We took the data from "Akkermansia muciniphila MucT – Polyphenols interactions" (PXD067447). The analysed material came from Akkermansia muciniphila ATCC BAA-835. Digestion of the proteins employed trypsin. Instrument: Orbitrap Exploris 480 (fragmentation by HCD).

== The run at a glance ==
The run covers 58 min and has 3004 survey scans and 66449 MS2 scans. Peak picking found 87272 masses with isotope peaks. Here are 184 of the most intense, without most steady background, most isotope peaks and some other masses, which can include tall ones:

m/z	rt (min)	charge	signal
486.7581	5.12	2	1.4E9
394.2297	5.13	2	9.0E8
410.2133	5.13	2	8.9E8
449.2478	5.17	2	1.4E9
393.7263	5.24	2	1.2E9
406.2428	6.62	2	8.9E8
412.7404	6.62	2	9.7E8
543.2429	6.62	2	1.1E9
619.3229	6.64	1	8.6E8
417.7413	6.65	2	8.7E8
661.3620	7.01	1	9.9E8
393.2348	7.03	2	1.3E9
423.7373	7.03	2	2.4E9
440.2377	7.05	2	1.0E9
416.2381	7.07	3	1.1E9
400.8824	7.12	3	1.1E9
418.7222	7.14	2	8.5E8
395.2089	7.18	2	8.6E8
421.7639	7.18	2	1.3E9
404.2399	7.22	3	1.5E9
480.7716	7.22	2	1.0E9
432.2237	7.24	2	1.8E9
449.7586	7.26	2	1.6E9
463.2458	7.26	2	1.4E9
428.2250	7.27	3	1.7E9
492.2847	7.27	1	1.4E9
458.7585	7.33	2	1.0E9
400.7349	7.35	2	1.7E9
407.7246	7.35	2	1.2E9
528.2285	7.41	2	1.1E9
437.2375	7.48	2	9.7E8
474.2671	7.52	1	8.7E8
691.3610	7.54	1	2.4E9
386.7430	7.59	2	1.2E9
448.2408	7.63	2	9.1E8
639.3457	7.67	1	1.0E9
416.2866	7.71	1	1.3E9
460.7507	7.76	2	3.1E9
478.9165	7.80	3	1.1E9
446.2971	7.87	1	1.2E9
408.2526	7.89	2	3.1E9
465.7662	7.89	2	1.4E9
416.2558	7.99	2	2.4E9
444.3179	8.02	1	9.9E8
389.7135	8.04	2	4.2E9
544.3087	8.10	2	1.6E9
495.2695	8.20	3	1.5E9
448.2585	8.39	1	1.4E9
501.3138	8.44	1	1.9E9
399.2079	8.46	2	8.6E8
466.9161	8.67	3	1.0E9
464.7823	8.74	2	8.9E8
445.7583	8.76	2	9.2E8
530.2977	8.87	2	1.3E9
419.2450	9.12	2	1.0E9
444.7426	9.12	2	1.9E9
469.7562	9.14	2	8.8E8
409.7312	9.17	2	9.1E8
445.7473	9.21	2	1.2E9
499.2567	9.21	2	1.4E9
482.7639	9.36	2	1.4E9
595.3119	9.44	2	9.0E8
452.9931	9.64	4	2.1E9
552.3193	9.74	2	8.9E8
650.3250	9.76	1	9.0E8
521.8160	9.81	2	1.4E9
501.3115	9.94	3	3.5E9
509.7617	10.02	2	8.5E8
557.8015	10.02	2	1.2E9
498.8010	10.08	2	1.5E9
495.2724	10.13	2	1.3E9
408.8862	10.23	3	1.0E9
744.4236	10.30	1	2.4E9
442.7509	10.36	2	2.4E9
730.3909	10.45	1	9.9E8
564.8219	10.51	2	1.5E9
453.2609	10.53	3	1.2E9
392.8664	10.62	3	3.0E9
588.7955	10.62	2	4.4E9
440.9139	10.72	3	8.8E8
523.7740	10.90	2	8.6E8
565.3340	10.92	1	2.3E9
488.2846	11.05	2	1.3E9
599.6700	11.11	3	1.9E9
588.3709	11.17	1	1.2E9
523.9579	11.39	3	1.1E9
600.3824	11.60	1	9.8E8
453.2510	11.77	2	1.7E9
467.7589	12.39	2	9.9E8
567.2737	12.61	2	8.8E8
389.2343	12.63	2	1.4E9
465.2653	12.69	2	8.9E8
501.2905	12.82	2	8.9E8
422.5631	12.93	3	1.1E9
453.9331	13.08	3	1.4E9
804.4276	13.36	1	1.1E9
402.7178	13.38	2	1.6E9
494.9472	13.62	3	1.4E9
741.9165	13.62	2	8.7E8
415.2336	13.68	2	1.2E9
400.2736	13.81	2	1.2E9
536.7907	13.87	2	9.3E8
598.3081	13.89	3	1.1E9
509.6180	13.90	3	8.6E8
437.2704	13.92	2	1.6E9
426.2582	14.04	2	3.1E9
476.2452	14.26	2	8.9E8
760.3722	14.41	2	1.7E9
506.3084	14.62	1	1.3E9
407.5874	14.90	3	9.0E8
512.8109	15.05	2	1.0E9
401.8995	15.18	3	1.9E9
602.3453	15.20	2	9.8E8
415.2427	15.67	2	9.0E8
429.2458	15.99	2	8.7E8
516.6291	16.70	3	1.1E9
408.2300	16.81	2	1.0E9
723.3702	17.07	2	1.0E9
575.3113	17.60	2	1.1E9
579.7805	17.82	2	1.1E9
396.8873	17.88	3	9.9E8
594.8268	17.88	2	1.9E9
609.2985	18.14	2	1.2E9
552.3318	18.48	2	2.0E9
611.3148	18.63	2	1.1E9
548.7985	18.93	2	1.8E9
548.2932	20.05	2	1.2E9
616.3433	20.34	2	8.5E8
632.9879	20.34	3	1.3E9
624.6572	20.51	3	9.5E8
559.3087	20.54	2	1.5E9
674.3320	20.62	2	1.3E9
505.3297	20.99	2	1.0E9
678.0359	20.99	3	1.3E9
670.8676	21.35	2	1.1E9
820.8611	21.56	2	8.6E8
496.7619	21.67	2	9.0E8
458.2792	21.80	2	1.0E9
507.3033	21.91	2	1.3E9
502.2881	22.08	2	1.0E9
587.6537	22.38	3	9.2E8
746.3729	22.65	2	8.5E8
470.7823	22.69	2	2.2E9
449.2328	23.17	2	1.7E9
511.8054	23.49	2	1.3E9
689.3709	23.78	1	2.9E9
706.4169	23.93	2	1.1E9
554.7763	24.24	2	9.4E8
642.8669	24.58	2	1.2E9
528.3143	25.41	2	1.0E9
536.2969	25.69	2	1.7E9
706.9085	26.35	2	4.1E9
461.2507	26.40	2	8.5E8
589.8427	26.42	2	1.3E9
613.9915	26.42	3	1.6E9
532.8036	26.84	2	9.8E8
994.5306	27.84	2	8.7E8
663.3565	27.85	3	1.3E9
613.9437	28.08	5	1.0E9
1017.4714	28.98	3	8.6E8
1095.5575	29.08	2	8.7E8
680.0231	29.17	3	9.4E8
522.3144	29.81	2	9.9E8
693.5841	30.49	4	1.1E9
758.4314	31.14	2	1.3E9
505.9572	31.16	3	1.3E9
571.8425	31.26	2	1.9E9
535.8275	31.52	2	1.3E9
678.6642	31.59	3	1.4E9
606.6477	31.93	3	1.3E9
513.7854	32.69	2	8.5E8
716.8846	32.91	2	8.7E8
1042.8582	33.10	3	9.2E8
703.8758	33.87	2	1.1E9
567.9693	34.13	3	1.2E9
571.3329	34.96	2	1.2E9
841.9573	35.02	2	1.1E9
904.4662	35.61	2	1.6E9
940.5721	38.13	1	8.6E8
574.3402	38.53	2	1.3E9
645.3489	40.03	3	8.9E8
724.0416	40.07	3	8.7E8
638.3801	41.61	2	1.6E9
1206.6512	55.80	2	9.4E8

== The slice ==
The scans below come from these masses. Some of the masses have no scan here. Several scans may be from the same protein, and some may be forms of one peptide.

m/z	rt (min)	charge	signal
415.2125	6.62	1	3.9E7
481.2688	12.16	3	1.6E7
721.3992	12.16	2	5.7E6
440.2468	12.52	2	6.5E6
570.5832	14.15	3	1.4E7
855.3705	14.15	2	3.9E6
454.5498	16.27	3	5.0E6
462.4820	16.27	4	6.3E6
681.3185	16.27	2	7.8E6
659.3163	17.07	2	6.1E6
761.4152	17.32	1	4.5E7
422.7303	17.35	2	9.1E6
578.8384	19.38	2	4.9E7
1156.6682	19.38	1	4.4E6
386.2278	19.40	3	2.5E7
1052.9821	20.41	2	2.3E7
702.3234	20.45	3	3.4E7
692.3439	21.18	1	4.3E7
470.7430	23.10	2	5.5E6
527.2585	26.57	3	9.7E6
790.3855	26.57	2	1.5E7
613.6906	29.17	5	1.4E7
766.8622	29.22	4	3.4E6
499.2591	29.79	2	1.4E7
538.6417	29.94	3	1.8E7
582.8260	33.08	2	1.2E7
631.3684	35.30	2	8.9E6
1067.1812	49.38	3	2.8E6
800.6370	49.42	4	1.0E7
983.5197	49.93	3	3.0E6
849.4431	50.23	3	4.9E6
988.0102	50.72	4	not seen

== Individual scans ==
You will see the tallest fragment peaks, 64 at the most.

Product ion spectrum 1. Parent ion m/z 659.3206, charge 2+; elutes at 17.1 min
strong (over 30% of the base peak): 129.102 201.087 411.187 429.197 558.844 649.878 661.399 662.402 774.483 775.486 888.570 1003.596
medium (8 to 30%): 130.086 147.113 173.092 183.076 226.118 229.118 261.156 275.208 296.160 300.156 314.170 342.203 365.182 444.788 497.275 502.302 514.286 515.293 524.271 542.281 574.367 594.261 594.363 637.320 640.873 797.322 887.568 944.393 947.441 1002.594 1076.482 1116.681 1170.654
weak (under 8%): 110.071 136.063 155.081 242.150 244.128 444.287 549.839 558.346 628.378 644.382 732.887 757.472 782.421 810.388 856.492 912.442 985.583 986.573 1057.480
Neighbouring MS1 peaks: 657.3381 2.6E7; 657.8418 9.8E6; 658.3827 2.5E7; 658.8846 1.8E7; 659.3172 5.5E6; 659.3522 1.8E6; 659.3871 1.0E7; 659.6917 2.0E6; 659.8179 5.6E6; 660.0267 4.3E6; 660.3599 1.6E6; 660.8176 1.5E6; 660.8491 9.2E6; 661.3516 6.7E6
Best hit: IQEHDCAFINK
Confidence: 0.90
Ions assigned: 129.102 y1-H2O; 147.113 y1; 944.393 b8; 261.156 y2; 130.086 y1-NH3; 1076.482 y9; 797.322 b7; 947.441 y8; 594.261 y10-NH3++; 242.150 b2; 110.071 imm. H; 810.388 y7; 244.128 y2-NH3; 1057.480 b9
Likely also present: EALDLLSGNKKK [z=2] - 201.087 b2; 275.208 y2; 314.170 b3; 429.197 b4; 542.281 b5; 574.367 y5; 661.399 y6; 774.483 y7; 887.568 y8; 1002.594 y9

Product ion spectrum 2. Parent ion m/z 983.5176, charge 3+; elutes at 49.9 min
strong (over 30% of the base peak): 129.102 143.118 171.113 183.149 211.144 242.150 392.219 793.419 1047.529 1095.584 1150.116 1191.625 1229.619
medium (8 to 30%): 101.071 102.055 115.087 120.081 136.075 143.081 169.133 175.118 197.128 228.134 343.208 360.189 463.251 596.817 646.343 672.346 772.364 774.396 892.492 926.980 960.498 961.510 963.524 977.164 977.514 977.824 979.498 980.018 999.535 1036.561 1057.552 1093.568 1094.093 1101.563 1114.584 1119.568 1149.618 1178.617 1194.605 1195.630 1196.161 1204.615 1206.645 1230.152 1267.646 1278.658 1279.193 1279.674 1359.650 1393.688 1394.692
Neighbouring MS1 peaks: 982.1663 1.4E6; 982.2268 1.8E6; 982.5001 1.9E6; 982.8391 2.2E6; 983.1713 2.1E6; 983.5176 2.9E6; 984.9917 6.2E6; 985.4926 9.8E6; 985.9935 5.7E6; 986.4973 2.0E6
Best hit: AYHEGTLPLLPVYVDSPMAVGATEIFR isolated at M+2
Confidence: 0.90
Ions assigned: 1095.584 b10; 1191.625 y11; 793.419 y7; 1279.674 y24-NH3++; 892.492 y8; 772.364 b7; 120.081 imm. F; 136.075 imm. Y; 175.118 y1; 102.055 imm. E; 1279.193 y24-H2O++; 1394.692 y13 isotope; 596.817 b11++; 1393.688 y13; 228.134 int AVG; 977.164 p-NH3+++; 926.980 b17++; 360.189 y6-NH3++; 963.524 y9; 1278.658 y12

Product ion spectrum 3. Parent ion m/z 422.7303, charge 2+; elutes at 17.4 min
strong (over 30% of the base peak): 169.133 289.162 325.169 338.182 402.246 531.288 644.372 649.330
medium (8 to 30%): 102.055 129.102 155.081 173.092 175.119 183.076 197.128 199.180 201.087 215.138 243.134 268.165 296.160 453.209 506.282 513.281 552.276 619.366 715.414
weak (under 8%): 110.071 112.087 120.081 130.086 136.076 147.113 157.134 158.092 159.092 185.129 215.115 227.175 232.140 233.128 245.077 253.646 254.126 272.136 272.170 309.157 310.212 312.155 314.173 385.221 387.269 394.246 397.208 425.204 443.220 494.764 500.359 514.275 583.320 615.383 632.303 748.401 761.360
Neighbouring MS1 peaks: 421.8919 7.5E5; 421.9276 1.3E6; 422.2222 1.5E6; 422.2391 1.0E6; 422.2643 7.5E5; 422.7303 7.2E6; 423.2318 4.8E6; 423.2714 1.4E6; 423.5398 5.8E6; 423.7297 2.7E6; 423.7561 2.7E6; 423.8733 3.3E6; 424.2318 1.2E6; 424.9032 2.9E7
Best hit: EALELGGR
Confidence: 0.99
Ions assigned: 402.246 y4; 531.288 y5; 289.162 y3; 644.372 y6; 243.134 int LE; 201.087 b2; 173.092 a2; 513.281 y5-H2O; 102.055 a1; 296.160 b3-H2O; 175.119 y1; 183.076 b2-H2O; 215.138 int LE-CO; 715.414 y7; 425.204 b4-H2O; 272.136 y3-NH3; 232.140 y2; 158.092 y1-NH3; 314.173 b3; 385.221 y4-NH3; 157.134 int AL-CO; 112.087 imm. R-NH3; 185.129 int AL; 215.115 y2-NH3

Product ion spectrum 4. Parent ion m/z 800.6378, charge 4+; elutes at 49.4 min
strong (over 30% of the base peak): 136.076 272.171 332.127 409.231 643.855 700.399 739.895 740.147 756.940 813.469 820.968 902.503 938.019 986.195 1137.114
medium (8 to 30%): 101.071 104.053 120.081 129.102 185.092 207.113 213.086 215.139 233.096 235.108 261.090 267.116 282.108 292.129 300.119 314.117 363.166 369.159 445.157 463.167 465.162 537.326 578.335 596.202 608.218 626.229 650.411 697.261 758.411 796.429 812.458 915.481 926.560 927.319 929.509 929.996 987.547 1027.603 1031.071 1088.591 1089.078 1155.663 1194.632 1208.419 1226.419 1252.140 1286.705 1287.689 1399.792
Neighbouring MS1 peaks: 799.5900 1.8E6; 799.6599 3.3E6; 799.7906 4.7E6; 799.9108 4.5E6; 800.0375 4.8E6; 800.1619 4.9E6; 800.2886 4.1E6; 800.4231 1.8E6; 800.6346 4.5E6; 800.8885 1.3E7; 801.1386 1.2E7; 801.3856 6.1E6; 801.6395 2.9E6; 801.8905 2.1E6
Best hit: EMAMYADDPDSVAYQLLMQTLYLKHPR
Confidence: 0.99
Ions assigned: 938.019 y15++; 902.503 y14++; 136.076 imm. Y; 756.940 y12++; 700.399 y11++; 409.231 y3; 820.968 y13++; 1137.114 y19++; 332.127 b3; 272.171 y2; 643.855 y10++; 813.469 y6; 1286.705 y10; 1027.603 y8; 314.117 b3-H2O; 1031.071 y17++; 927.319 b8; 987.547 y16++; 233.096 a2; 445.157 b4-H2O; 215.139 int TL; 1155.663 y9; 261.090 b2; 812.458 y13-NH3++; 213.086 int DP; 465.162 int YADD; 292.129 int YQ; 537.326 y4; 207.113 int YA-CO; 650.411 y5; 1208.419 b11-H2O; 185.092 int DP-CO; 758.411 y19+++; 1088.591 y18++; 608.218 b5-H2O; 235.108 int YA; 926.560 y7; 282.108 int PDS-H2O; 463.167 b4; 363.166 int AYQ; 626.229 b5; 104.053 imm. M; 300.119 int PDS; 1226.419 b11; 1399.792 y11; 929.509 y15-NH3++; 101.071 imm. Q; 1252.140 y21++; 1194.632 y20++; 578.335 y9++; 697.261 b6

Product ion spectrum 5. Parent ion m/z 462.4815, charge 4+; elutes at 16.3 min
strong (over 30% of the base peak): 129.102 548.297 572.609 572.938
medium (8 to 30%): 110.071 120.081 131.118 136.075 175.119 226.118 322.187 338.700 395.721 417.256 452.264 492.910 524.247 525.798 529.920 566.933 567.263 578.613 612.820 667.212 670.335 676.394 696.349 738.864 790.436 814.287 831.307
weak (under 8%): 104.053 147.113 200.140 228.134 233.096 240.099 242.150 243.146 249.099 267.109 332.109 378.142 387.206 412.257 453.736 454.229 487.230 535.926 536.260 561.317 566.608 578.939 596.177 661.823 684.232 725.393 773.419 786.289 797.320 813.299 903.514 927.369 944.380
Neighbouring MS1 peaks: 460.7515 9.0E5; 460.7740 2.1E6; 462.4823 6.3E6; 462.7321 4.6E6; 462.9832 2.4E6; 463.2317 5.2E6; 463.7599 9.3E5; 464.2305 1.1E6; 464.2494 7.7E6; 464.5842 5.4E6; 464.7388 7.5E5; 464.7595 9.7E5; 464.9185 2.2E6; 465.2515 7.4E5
Against scan 1, this peptide measures about 529.27 Da heavier. Shared peaks include scan 1's b2 and b7. Shifted by that mass: scan 1's y1 to 676.394 (y5 here), y2 to 790.436 (y6 here).
Best hit: IQEHDCAFINKMNKR
Confidence: 0.99
Ions assigned: 548.297 y4; 790.436 y6; 120.081 imm. F; 670.335 y11++; 395.721 y6++; 492.910 y12+++; 175.119 y1; 676.394 y5; 417.256 y3; 525.798 y8++; 452.264 y7++; 738.864 y12++; 110.071 imm. H; 612.820 y10++; 338.700 y5++; 578.613 y14+++; 903.514 y7; 200.140 int IN-CO; 536.260 y13+++ isotope; 661.823 y11-NH3++; 535.926 y13+++; 243.146 int NK; 387.206 y6-NH3++; 228.134 int IN; 797.320 b7; 561.317 y9++; 249.099 int EH-H2O; 104.053 imm. M; 927.369 b8-NH3; 242.150 b2; 267.109 int EH

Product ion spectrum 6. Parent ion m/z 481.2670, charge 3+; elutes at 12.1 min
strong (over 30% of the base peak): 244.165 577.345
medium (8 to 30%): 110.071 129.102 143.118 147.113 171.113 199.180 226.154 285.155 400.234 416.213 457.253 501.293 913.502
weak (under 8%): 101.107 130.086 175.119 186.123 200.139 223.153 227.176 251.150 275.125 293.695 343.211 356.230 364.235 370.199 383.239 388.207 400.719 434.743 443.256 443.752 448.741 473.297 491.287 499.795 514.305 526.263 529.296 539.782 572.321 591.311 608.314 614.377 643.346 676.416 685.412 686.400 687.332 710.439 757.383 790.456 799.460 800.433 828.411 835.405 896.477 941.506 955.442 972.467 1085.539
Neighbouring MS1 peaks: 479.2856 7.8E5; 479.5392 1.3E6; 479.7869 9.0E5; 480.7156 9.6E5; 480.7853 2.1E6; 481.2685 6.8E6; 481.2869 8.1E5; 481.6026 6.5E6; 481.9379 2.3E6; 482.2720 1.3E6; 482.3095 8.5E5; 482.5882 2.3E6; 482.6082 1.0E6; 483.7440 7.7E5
Best hit: ILHHLANNIGDPK
Confidence: 0.99
Ions assigned: 244.165 y2; 457.253 b8++; 129.102 y1-H2O; 913.502 b8; 147.113 y1; 226.154 y2-H2O; 416.213 y4; 110.071 imm. H; 199.180 a2; 501.293 b4; 400.234 b7++; 614.377 b5; 799.460 b7; 251.150 b4++; 685.412 b6; 364.235 b3; 448.741 b8-NH3++; 529.296 y5; 275.125 int HH; 473.297 a4; 896.477 b8-NH3; 130.086 y1-NH3; 591.311 b11-NH3++; 388.207 int LHH; 757.383 y7; 227.176 b2; 828.411 y8; 539.782 y10++; 608.314 y11++; 343.211 b6++; 643.346 y6; 941.506 y9; 101.107 imm. K
Likely also present: GLNVPPHVK [z=2] - 171.113 b2; 285.155 b3; 383.239 y3; 577.345 y5; 676.416 y6; 790.456 y7

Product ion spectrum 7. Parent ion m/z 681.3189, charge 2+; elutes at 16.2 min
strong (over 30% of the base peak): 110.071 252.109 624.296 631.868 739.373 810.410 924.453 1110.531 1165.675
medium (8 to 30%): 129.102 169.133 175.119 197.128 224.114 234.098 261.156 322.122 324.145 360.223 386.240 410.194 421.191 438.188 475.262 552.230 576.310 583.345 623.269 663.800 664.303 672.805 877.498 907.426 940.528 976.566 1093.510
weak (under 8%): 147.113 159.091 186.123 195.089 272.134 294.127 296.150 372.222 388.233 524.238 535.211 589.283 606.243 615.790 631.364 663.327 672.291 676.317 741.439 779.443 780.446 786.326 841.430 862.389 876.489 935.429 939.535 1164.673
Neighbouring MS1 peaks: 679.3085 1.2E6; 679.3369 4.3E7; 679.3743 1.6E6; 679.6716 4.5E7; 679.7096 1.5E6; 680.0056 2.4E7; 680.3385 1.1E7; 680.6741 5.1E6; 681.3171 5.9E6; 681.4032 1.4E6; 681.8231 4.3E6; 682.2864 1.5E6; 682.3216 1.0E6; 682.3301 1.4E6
Best hit: GGHWNAYTSVNR
Confidence: 0.99
Ions assigned: 924.453 y8; 252.109 b3; 1110.531 y9; 110.071 imm. H; 810.410 y7; 739.373 y6; 624.296 y10++; 576.310 y5; 234.098 b3-H2O; 438.188 b4; 410.194 a4; 672.805 p-NH3++; 224.114 a3; 623.269 b6; 552.230 b5; 175.119 y1; 475.262 y4; 324.145 int HW; 1093.510 y9-NH3; 907.426 y8-NH3; 159.091 imm. W; 272.134 y2-NH3; 296.150 int HW-CO; 615.790 y10-NH3++; 606.243 b6-NH3; 786.326 b7; 195.089 int GH; 388.233 y3; 524.238 a5

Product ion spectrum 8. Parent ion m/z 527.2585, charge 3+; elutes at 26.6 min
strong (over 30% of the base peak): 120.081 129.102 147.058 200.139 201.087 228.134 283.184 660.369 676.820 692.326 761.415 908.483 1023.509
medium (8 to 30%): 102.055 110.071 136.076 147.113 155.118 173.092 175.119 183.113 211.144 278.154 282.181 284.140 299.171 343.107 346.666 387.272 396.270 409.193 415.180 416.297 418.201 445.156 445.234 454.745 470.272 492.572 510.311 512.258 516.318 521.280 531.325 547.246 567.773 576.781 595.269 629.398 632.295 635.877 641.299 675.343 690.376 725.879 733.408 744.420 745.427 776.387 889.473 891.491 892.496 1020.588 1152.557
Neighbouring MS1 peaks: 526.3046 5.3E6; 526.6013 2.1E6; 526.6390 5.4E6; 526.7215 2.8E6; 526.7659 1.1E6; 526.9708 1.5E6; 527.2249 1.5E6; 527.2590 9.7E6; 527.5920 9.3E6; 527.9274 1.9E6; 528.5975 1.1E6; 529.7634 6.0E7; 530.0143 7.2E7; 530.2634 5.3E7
Best hit: NLAEEDFTEDLKR
Confidence: 0.99
Ions assigned: 200.139 a2; 761.415 y6; 676.820 y11++; 660.369 y5; 201.087 int AE; 908.483 y7; 1023.509 y8; 120.081 imm. F; 228.134 b2; 1152.557 y9; 175.119 y1; 632.295 y10-H2O++; 173.092 int AE-CO; 576.781 y9++; 531.325 y4; 102.055 imm. E; 641.299 y10++; 567.773 y9-H2O++; 512.258 y8++; 416.297 y3; 454.745 y7++; 299.171 b3; 445.156 int AEED
Likely also present: IGHHLKFDLEVLR [z=3] - 387.272 y3; 445.234 b4; 516.318 y4; 629.398 y5; 744.420 y6; 891.491 y7

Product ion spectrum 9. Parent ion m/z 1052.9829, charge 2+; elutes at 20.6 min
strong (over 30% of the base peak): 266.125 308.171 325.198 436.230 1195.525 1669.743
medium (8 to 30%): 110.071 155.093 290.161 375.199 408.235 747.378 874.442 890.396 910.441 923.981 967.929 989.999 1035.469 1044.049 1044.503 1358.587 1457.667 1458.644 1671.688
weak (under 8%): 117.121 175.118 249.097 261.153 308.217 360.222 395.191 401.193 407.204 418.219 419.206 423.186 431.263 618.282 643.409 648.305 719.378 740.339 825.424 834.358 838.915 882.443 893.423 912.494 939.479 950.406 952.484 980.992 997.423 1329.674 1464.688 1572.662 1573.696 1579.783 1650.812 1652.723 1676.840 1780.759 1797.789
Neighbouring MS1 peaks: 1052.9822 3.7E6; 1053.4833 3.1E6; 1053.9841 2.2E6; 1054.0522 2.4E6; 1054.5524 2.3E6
Best hit: GIHQPDVYPTYSEQDAER
Confidence: 0.99
Ions assigned: 436.230 b4; 1669.743 y14; 308.171 b3; 1195.525 y10; 266.125 int HQ; 110.071 imm. H; 1358.587 y11; 290.161 b3-H2O; 910.441 b8; 375.199 y3; 967.929 y16++; 747.378 b7; 408.235 a4; 1457.667 y12; 890.396 y15-H2O++; 175.118 y1; 834.358 y7; 1797.789 y15; 882.443 a8; 648.305 b6; 618.282 y5; 1780.759 y15-NH3; 418.219 b4-H2O; 419.206 b4-NH3; 1652.723 y14-NH3; 893.423 b8-NH3; 997.423 y8

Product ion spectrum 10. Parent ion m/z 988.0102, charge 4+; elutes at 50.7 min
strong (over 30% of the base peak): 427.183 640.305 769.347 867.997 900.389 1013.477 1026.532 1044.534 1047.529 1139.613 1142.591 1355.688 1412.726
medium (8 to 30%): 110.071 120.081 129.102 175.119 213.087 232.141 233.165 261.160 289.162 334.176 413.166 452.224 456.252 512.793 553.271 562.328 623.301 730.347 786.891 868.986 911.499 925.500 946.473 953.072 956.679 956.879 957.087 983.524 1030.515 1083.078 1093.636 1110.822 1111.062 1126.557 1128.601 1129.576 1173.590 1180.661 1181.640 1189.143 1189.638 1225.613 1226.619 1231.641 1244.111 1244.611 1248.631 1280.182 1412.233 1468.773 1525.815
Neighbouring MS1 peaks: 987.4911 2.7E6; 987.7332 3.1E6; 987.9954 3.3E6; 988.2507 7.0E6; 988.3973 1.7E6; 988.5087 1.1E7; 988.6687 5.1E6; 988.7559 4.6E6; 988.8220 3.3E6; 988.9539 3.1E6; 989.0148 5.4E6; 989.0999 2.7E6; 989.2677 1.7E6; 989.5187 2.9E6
Best hit: FLFSGDVGRGDNELLRDPVPVPDVDILLMESTYGGR
Confidence: 0.90
Ions assigned: 1142.591 b21++; 1355.688 b25++; 900.389 y8; 427.183 int PDVD; 1044.534 b19++; 769.347 y7; 1013.477 y9; 640.305 y6; 1412.726 b26++ isotope; 1126.557 y10; 289.162 y3; 1412.233 b26++; 553.271 y5; 452.224 y4; 1248.631 b23++; 120.081 imm. F; 623.301 int PVPDVD; 213.087 int DP; 1468.773 b27++; 233.165 a2; 946.473 b17++; 175.119 y1; 232.141 y2; 261.160 b2

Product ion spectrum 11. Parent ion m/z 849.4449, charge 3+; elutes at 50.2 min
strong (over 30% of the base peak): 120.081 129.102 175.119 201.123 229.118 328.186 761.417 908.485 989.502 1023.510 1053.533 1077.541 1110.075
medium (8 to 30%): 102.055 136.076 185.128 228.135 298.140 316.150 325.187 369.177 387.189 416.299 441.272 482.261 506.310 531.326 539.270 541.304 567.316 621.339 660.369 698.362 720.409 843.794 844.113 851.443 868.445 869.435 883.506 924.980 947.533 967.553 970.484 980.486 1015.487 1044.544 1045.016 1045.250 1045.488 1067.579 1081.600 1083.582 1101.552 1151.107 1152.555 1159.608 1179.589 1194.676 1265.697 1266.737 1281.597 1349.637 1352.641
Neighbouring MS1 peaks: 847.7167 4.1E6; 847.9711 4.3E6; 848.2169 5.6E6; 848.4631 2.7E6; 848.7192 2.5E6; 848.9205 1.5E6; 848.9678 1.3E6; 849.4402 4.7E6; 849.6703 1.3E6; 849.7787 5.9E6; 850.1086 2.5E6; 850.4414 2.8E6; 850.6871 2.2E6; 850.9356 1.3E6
Relative to scan 8, the neutral mass is about 966.56 Da heavier. The peaks in common include scan 8's y1, y3, y4, y5, y6, y7, y8 and y9. Moved by the same mass: that scan's b2 to 1194.676 (b10 here).
Best hit: DLVLQELRNLAEEDFTEDLKR
Confidence: 0.99
Ions assigned: 229.118 b2; 1110.075 y18++; 201.123 a2; 328.186 b3; 1053.533 y17++; 761.417 y6; 1023.510 y8; 908.485 y7; 175.119 y1; 989.502 y16++; 120.081 imm. F; 1159.608 y19++; 1152.555 y9; 1281.597 y10; 1081.600 b9; 924.980 y15++; 1045.016 y17-NH3++; 1101.552 y18-NH3++; 660.369 y5; 980.486 y16-H2O++; 416.299 y3; 1352.641 y11; 102.055 imm. E; 185.128 int LA; 1194.676 b10; 541.304 b9++; 441.272 b4; 531.326 y4; 868.445 y14++; 1151.107 y19-NH3++; 967.553 b8; 228.135 int NL

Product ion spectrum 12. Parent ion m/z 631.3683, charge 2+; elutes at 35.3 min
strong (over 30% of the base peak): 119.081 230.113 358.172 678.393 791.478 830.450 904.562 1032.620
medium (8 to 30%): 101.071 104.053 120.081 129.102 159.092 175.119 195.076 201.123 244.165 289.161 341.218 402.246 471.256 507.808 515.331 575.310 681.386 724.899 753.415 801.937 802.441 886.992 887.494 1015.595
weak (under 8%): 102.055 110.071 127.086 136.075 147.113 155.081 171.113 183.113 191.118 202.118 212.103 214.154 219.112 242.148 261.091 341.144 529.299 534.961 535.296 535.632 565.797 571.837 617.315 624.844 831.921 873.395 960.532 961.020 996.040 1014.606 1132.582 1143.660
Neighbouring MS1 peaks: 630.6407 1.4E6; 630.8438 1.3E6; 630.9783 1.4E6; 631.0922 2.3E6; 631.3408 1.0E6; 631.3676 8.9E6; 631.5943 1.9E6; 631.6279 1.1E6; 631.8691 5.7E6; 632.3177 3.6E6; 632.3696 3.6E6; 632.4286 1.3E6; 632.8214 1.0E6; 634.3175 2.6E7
Best hit: TQQLLYLLNR
Confidence: 0.99
Ions assigned: 1032.620 y8; 791.478 y6; 678.393 y5; 904.562 y7; 230.113 b2; 358.172 b3; 341.218 int LLN; 515.331 y4; 402.246 y3; 101.071 imm. Q; 471.256 b4; 1015.595 y8-NH3; 175.119 y1; 289.161 y2; 341.144 b3-NH3; 212.103 b2-H2O; 136.075 imm. Y; 1143.660 y9-NH3; 202.118 a2; 214.154 int QL-CO; 242.148 int QL

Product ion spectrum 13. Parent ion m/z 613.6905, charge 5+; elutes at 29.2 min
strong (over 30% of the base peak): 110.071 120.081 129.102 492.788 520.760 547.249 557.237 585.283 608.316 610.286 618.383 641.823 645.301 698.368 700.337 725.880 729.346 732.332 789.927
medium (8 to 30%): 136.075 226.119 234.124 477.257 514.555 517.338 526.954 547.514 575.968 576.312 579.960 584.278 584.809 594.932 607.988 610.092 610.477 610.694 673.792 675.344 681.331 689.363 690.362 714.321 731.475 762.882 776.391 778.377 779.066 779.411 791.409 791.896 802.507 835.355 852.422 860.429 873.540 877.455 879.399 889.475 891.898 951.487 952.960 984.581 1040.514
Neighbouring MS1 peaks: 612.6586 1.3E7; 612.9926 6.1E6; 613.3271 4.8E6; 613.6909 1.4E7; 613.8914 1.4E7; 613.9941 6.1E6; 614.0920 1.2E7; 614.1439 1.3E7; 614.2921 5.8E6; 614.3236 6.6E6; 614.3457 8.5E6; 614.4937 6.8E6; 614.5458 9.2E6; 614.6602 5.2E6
Best hit: IREMDSFSGHADHGELLEYFDRTGGPK
Confidence: 0.99
Ions assigned: 120.081 imm. F; 729.346 y20+++; 732.332 b6; 129.102 y1-H2O; 645.301 b5; 610.286 p-NH3^5; 557.237 b15+++; 700.337 y19+++; 698.368 y12++; 641.823 y11++; 585.283 y10++; 110.071 imm. H; 520.760 y9++; 681.331 y18+++; 835.355 b15++; 610.092 p-H2O^5; 791.409 y14++; 136.075 imm. Y; 594.932 b16+++; 673.792 b12++; 952.960 y17++; 714.321 b6-H2O; 879.399 b7; 1040.514 y9; 877.455 y8; 778.377 y21+++; 762.882 y13++; 860.429 y8-NH3; 689.363 y12-H2O++; 891.898 b16++
Likely also present: NFKAEVYVLTKEEGGR [z=3] - 547.249 y5; 675.344 y6; 776.391 y7; 852.422 b7; 889.475 y8; 951.487 b8

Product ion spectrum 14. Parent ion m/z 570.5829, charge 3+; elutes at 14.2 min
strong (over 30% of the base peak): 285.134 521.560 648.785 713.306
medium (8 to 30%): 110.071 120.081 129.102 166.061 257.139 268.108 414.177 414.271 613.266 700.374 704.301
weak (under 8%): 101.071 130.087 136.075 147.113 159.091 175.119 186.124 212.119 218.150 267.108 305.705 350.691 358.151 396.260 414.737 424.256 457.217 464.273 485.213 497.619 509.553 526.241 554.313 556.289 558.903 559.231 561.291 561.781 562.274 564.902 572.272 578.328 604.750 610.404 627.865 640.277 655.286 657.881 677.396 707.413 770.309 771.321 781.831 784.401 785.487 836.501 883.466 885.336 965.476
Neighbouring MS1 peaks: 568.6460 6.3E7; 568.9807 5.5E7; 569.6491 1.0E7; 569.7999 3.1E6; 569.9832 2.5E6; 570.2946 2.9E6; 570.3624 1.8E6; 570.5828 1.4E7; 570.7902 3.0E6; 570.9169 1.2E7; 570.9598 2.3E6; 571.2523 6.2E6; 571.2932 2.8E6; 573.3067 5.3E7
Best hit: FHEAPSRDDETFCR
Confidence: 0.99
Ions assigned: 713.306 y12++; 521.560 y13+++; 648.785 y11++; 285.134 b2; 110.071 imm. H; 613.266 y10++; 257.139 a2; 704.301 y12-H2O++; 414.177 b3; 120.081 imm. F; 655.286 y5; 175.119 y1; 781.831 y13++; 267.108 int HE; 604.750 y10-NH3++; 526.241 y4; 457.217 a4; 885.336 y7; 640.277 y11-NH3++; 770.309 y6; 564.902 p-NH3+++; 485.213 b4

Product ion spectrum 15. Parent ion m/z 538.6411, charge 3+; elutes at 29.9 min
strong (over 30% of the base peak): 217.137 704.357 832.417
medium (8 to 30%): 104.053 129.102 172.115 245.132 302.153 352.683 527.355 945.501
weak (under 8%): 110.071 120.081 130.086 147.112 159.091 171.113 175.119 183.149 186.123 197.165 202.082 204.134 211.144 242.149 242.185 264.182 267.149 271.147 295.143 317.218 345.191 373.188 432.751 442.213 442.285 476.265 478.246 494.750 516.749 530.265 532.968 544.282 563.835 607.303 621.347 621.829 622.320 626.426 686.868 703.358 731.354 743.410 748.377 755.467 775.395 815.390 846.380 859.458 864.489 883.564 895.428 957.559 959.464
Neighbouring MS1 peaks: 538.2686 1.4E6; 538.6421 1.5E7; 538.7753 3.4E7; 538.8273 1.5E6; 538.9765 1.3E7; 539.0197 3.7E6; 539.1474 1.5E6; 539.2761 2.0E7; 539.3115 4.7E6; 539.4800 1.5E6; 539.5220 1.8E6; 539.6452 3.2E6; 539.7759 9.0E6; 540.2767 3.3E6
Best hit: KIMDGWKEVPILGK
Confidence: 0.99
Ions assigned: 129.102 y1-H2O; 104.053 imm. M; 527.355 y5; 204.134 y2; 686.868 y12++; 532.968 p-NH3+++; 743.410 y13++; 317.218 y3; 755.467 y7; 147.112 y1; 731.354 b6; 626.426 y6; 563.835 y10++; 544.282 b9++; 130.086 y1-NH3; 883.564 y8; 621.347 y11++; 264.182 y5++; 159.091 imm. W; 442.285 y8++; 494.750 b8++; 703.358 a6; 186.123 y2-H2O; 242.185 b2
Likely also present: MIGAPMMGIR [z=2] - 175.119 y1; 245.132 b2; 302.153 b3; 373.188 b4; 476.265 y4; 607.303 y5; 704.357 y6; 775.395 y7; 832.417 y8; 945.501 y9

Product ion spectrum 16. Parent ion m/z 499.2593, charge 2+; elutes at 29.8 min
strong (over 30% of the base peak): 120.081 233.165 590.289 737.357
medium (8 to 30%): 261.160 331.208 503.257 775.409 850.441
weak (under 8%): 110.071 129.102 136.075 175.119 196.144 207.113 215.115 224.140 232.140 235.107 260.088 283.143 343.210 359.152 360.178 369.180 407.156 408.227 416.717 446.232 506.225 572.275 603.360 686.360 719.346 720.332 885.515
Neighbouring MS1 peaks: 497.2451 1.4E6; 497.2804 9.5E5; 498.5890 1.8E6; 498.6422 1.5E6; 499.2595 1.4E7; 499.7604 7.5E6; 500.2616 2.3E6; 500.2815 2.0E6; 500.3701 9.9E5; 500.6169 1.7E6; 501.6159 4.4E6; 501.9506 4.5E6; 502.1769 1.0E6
Relative to scan 10, this peptide measures about 2951.51 Da lighter. The peaks in common include scan 10's b2, y1 and y2.
Best hit: FLFSGDVGR
Confidence: 0.99
Ions assigned: 737.357 y7; 120.081 imm. F; 233.165 a2; 590.289 y6; 261.160 b2; 331.208 y3; 503.257 y5; 850.441 y8; 719.346 y7-H2O; 175.119 y1; 235.107 int FS; 207.113 int FS-CO; 720.332 y7-NH3; 446.232 y4; 407.156 int FSGD; 232.140 y2; 369.180 y7++; 416.717 y8-H2O++; 408.227 b3; 572.275 y6-H2O; 360.178 y7-H2O++; 260.088 int SGD; 215.115 y2-NH3

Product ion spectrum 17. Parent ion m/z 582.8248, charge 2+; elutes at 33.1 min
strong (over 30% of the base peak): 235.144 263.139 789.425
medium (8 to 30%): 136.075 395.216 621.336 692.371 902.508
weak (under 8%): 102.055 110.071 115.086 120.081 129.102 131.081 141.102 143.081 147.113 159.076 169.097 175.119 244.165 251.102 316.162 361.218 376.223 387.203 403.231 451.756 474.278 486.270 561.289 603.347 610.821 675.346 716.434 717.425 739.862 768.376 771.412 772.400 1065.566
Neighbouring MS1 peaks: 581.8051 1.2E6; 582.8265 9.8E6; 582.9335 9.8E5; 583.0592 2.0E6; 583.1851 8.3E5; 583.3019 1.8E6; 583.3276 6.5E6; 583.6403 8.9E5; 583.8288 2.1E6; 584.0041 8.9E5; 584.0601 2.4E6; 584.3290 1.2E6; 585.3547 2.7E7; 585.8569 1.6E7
Best hit: VYIPAFAVER
Confidence: 0.99
Ions assigned: 789.425 y7; 263.139 b2; 235.144 a2; 395.216 y7++; 902.508 y8; 136.075 imm. Y; 621.336 y5; 692.371 y6; 175.119 y1; 169.097 int PA; 120.081 imm. F; 141.102 int PA-CO; 1065.566 y9; 772.400 y7-NH3; 387.203 int PAFA; 102.055 imm. E; 451.756 y8++; 403.231 y3; 675.346 y6-NH3; 486.270 int PAFAV; 376.223 b3; 771.412 y7-H2O

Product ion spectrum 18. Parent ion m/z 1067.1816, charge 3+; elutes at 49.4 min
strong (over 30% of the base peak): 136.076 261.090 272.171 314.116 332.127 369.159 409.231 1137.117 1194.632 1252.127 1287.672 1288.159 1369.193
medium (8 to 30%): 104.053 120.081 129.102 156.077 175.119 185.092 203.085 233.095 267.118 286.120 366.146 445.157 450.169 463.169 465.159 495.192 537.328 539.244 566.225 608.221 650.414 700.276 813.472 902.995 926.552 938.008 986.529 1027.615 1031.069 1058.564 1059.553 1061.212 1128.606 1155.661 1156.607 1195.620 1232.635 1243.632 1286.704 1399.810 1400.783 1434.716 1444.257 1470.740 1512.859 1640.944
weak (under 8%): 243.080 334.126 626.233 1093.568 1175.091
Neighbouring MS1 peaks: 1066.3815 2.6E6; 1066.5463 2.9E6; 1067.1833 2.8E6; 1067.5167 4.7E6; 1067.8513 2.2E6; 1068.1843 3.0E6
The same neutral mass as scan 4, in a different charge state and at about the same time. Shared peaks include scan 4's y9, y10, y11, y15++, y17++, y19++, y20++ and y21++.
Best hit: EMAMYADDPDSVAYQLLMQTLYLKHPR
Confidence: 0.99
Ions assigned: 1137.117 y19++; 332.127 b3; 1287.672 y22++; 1369.193 y23++; 409.231 y3; 314.116 b3-H2O; 272.171 y2; 1252.127 y21++; 261.090 b2; 1194.632 y20++; 136.076 imm. Y; 233.095 a2; 1286.704 y10; 445.157 b4-H2O; 1031.069 y17++; 463.169 b4; 813.472 y6; 1155.661 y9; 537.328 y4; 650.414 y5; 1399.810 y11; 465.159 int YADD; 938.008 y15++; 1512.859 y12; 1027.615 y8; 1128.606 y19-NH3++; 366.146 int AMY; 1434.716 y24++; 1640.944 y13; 104.053 imm. M; 203.085 int MA; 1243.632 y21-NH3++; 175.119 y1; 926.552 y7; 608.221 b5-H2O; 626.233 b5; 334.126 int MAM; 243.080 b2-H2O

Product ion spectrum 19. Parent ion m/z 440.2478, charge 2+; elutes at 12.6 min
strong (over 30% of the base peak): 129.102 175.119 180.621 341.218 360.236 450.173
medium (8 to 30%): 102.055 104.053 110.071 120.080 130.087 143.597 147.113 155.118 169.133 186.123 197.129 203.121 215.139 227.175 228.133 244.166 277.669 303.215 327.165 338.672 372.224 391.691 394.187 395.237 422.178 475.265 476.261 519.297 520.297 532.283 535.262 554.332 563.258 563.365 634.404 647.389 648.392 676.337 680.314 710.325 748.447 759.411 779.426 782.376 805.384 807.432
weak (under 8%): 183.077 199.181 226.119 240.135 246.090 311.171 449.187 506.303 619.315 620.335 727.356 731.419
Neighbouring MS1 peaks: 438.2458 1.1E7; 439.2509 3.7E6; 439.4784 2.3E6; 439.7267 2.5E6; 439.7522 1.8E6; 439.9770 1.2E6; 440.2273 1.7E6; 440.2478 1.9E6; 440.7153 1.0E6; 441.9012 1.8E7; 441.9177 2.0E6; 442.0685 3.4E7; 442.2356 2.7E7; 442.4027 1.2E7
Best hit: MNAFIRK
Confidence: 0.90
Ions assigned: 129.102 y1-H2O; 104.053 imm. M; 634.404 y5; 748.447 y6; 120.080 imm. F; 147.113 y1; 130.087 y1-NH3; 303.215 y2; 563.365 y4; 731.419 y6-NH3; 246.090 b2

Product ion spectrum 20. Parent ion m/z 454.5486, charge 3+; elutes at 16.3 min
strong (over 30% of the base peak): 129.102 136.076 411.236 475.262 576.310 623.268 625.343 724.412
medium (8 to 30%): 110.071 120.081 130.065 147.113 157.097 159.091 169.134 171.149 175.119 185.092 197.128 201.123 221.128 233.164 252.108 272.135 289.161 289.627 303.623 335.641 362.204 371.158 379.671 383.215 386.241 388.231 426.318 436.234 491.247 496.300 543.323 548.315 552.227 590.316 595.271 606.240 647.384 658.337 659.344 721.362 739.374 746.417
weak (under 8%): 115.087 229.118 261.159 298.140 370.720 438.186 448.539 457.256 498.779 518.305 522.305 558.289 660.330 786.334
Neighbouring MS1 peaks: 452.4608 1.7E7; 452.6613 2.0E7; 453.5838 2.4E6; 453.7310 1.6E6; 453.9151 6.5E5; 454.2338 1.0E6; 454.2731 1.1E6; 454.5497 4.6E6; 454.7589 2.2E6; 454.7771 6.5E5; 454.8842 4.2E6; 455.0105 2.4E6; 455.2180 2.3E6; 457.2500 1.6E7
The same neutral mass as scan 7, at another charge and at about the same time. Recurring here: that scan's b5, b6, b7, y1, y3, y4, y5 and y6.
Best hit: GGHWNAYTSVNR
Confidence: 0.99
Ions assigned: 576.310 y5; 136.076 imm. Y; 475.262 y4; 623.268 b6; 175.119 y1; 388.231 y3; 110.071 imm. H; 289.161 y2; 252.108 b3; 552.227 b5; 739.374 y6; 606.240 b6-NH3; 272.135 y2-NH3; 721.362 y6-H2O; 595.271 a6; 159.091 imm. W; 303.623 b6-NH3++; 438.186 b4; 457.256 y4-H2O; 786.334 b7

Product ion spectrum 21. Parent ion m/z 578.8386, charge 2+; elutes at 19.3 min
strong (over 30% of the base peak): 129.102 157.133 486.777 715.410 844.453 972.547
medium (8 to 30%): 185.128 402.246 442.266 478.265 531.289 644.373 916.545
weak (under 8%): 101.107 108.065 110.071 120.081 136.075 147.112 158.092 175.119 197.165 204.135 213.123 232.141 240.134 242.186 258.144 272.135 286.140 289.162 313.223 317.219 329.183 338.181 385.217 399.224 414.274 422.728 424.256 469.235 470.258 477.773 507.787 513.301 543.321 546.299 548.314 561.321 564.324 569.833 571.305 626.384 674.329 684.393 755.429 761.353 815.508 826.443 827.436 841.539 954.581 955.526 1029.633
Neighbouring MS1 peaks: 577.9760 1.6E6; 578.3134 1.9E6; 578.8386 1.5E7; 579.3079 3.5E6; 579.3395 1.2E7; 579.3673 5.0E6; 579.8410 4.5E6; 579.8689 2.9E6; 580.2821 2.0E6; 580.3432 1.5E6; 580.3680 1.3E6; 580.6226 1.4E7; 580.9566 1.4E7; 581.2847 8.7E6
Relative to scan 3, this peptide measures about 312.22 Da heavier. The peaks in common include scan 3's y1, y2, y3, y4, y5, y6 and y7. Moved by the same mass: that scan's b2 to 513.301 (b5 here), b3 to 626.384 (b6 here).
Best hit: AIKEALELGGR
Confidence: 0.99
Ions assigned: 844.453 y8; 486.777 y9++; 715.410 y7; 972.547 y9; 157.133 a2; 644.373 y6; 531.289 y5; 442.266 b4; 402.246 y4; 478.265 y9-NH3++; 185.128 b2; 289.162 y3; 826.443 y8-H2O; 543.321 y10++; 513.301 b5; 240.134 int KE-H2O; 424.256 b4-H2O; 175.119 y1; 242.186 int IK; 569.833 p-H2O++; 313.223 b3; 329.183 int KEA; 258.144 int KE; 626.384 b6; 101.107 imm. K; 755.429 b7; 955.526 y9-NH3; 385.217 y4-NH3; 158.092 y1-NH3; 232.141 y2; 422.728 y8++; 414.274 a4; 477.773 y9-H2O++; 272.135 y3-NH3

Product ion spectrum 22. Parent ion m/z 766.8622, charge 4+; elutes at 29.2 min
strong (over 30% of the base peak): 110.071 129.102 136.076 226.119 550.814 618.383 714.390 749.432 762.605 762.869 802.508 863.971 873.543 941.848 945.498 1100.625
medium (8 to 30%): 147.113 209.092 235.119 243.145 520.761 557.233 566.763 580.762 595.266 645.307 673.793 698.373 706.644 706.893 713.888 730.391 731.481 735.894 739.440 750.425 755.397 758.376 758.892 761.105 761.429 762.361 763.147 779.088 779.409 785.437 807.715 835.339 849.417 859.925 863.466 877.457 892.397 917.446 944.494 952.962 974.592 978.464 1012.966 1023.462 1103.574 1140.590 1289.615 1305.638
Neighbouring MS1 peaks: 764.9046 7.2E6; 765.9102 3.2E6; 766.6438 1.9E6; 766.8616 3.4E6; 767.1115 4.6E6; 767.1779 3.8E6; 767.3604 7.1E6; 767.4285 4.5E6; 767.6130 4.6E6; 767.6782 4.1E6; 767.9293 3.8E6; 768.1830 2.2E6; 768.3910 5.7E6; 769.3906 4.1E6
Same neutral mass as scan 13, in a different charge state and at about the same time. Shared peaks include that scan's b5, b12++, b15++, b15+++, y8, y9++, y12++ and y17++.
Best hit: IREMDSFSGHADHGELLEYFDRTGGPK
Confidence: 0.90
Ions assigned: 129.102 y1-H2O; 136.076 imm. Y; 110.071 imm. H; 762.605 p-NH3++++; 730.391 y7; 877.457 y8; 645.307 b5; 952.962 y17++; 859.925 y15++; 557.233 b15+++; 1023.462 b9; 698.373 y12++; 835.339 b15++; 762.361 p-H2O++++; 520.761 y9++; 917.446 y16++; 1012.966 b18++; 673.793 b12++; 147.113 y1; 580.762 b10++
Likely also present: NKPHVNVGTIGHVDHGKTSLTAAITSVLAK [z=4] - 243.145 b2; 618.383 y6; 802.508 y8; 873.543 y9; 974.592 y10

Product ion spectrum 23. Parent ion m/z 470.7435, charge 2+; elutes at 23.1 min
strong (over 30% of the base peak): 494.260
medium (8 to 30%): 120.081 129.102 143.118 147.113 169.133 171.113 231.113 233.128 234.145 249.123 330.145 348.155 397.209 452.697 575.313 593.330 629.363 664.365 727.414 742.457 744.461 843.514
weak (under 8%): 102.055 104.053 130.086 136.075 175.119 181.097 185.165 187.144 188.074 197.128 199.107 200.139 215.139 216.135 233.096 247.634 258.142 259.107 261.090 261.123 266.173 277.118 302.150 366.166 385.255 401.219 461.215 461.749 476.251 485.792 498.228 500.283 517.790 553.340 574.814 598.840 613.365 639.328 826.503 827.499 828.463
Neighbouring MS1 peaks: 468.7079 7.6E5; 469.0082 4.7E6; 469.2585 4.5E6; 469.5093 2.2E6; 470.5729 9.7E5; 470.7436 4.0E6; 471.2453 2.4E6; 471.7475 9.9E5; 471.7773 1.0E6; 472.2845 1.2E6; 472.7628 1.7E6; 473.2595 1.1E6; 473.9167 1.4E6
Best hit: EFAVPYSK
Confidence: 0.99
Ions assigned: 494.260 y4; 234.145 y2; 249.123 a2; 664.365 y6; 120.081 imm. F; 129.102 y1-H2O; 348.155 b3; 169.133 int VP-CO; 593.330 y5; 330.145 b3-H2O; 397.209 y3; 233.128 int PY-CO; 171.113 int AV; 147.113 y1; 143.118 int AV-CO; 575.313 y5-H2O; 261.123 int PY; 476.251 y4-H2O; 277.118 b2; 197.128 int VP; 259.107 b2-H2O; 102.055 a1; 216.135 y2-H2O; 136.075 imm. Y; 130.086 y1-NH3; 247.634 y4++

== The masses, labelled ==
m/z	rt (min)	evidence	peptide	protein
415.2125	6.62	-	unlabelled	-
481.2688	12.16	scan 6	ILHHLANNIGDPK	Beta-lactamase domain protein (B2UMD2)
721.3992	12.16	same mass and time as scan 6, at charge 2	ILHHLANNIGDPK	Beta-lactamase domain protein (B2UMD2)
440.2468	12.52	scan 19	MNAFIRK	Peptidase M16 domain protein (B2URQ1)
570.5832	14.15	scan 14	FHEAPSRDDETFCR	Beta-lactamase domain protein (B2UMD2)
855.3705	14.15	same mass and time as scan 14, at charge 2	FHEAPSRDDETFCR	Beta-lactamase domain protein (B2UMD2)
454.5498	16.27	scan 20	GGHWNAYTSVNR	Peptidase M16 domain protein (B2URQ1)
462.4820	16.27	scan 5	IQEHDCAFINKMNKR	Beta-lactamase domain protein (B2UMD2)
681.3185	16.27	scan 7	GGHWNAYTSVNR	Peptidase M16 domain protein (B2URQ1)
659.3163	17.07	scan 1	IQEHDCAFINK	Beta-lactamase domain protein (B2UMD2)
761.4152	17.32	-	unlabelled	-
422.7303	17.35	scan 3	EALELGGR	Beta-lactamase domain protein (B2UMD2)
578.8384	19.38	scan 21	AIKEALELGGR	Beta-lactamase domain protein (B2UMD2)
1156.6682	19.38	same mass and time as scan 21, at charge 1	AIKEALELGGR	Beta-lactamase domain protein (B2UMD2)
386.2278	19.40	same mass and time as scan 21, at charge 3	AIKEALELGGR	Beta-lactamase domain protein (B2UMD2)
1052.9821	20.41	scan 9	GIHQPDVYPTYSEQDAER	Beta-lactamase domain protein (B2UMD2)
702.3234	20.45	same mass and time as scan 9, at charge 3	GIHQPDVYPTYSEQDAER	Beta-lactamase domain protein (B2UMD2)
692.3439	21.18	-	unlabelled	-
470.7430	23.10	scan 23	EFAVPYSK	Peptidase M16 domain protein (B2URQ1)
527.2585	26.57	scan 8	NLAEEDFTEDLKR	Peptidase M16 domain protein (B2URQ1)
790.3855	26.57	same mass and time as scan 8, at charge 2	NLAEEDFTEDLKR	Peptidase M16 domain protein (B2URQ1)
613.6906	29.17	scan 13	IREMDSFSGHADHGELLEYFDRTGGPK	Beta-lactamase domain protein (B2UMD2)
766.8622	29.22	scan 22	IREMDSFSGHADHGELLEYFDRTGGPK	Beta-lactamase domain protein (B2UMD2)
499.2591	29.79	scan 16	FLFSGDVGR	Beta-lactamase domain protein (B2UMD2)
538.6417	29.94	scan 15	KIMDGWKEVPILGK	Beta-lactamase domain protein (B2UMD2)
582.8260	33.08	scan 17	VYIPAFAVER	Beta-lactamase domain protein (B2UMD2)
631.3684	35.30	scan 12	TQQLLYLLNR	Beta-lactamase domain protein (B2UMD2)
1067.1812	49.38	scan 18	EMAMYADDPDSVAYQLLMQTLYLKHPR	Peptidase M16 domain protein (B2URQ1)
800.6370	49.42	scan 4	EMAMYADDPDSVAYQLLMQTLYLKHPR	Peptidase M16 domain protein (B2URQ1)
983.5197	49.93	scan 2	AYHEGTLPLLPVYVDSPMAVGATEIFR isolated at M+2	Beta-lactamase domain protein (B2UMD2)
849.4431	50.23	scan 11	DLVLQELRNLAEEDFTEDLKR	Peptidase M16 domain protein (B2URQ1)
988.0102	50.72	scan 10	FLFSGDVGRGDNELLRDPVPVPDVDILLMESTYGGR	Beta-lactamase domain protein (B2UMD2)

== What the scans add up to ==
- Scans 1, 2, 3, 5, 6, 9, 10, 12, 13, 14, 15, 16, 17, 21 and 22: 14 peptides of Beta-lactamase domain protein (Amuc_0238, B2UMD2). These scans cover residues 103-117, 119-136, 187-294, 353-365, 382-395 and 403-429 of its 468 residues.
- Scans 4, 7, 8, 11, 18, 19, 20 and 23: 6 peptides of Peptidase M16 domain protein (Amuc_1312, B2URQ1). These scans cover residues 78-89, 132-158, 239-246, 323-343 and 815-821 of its 840 residues.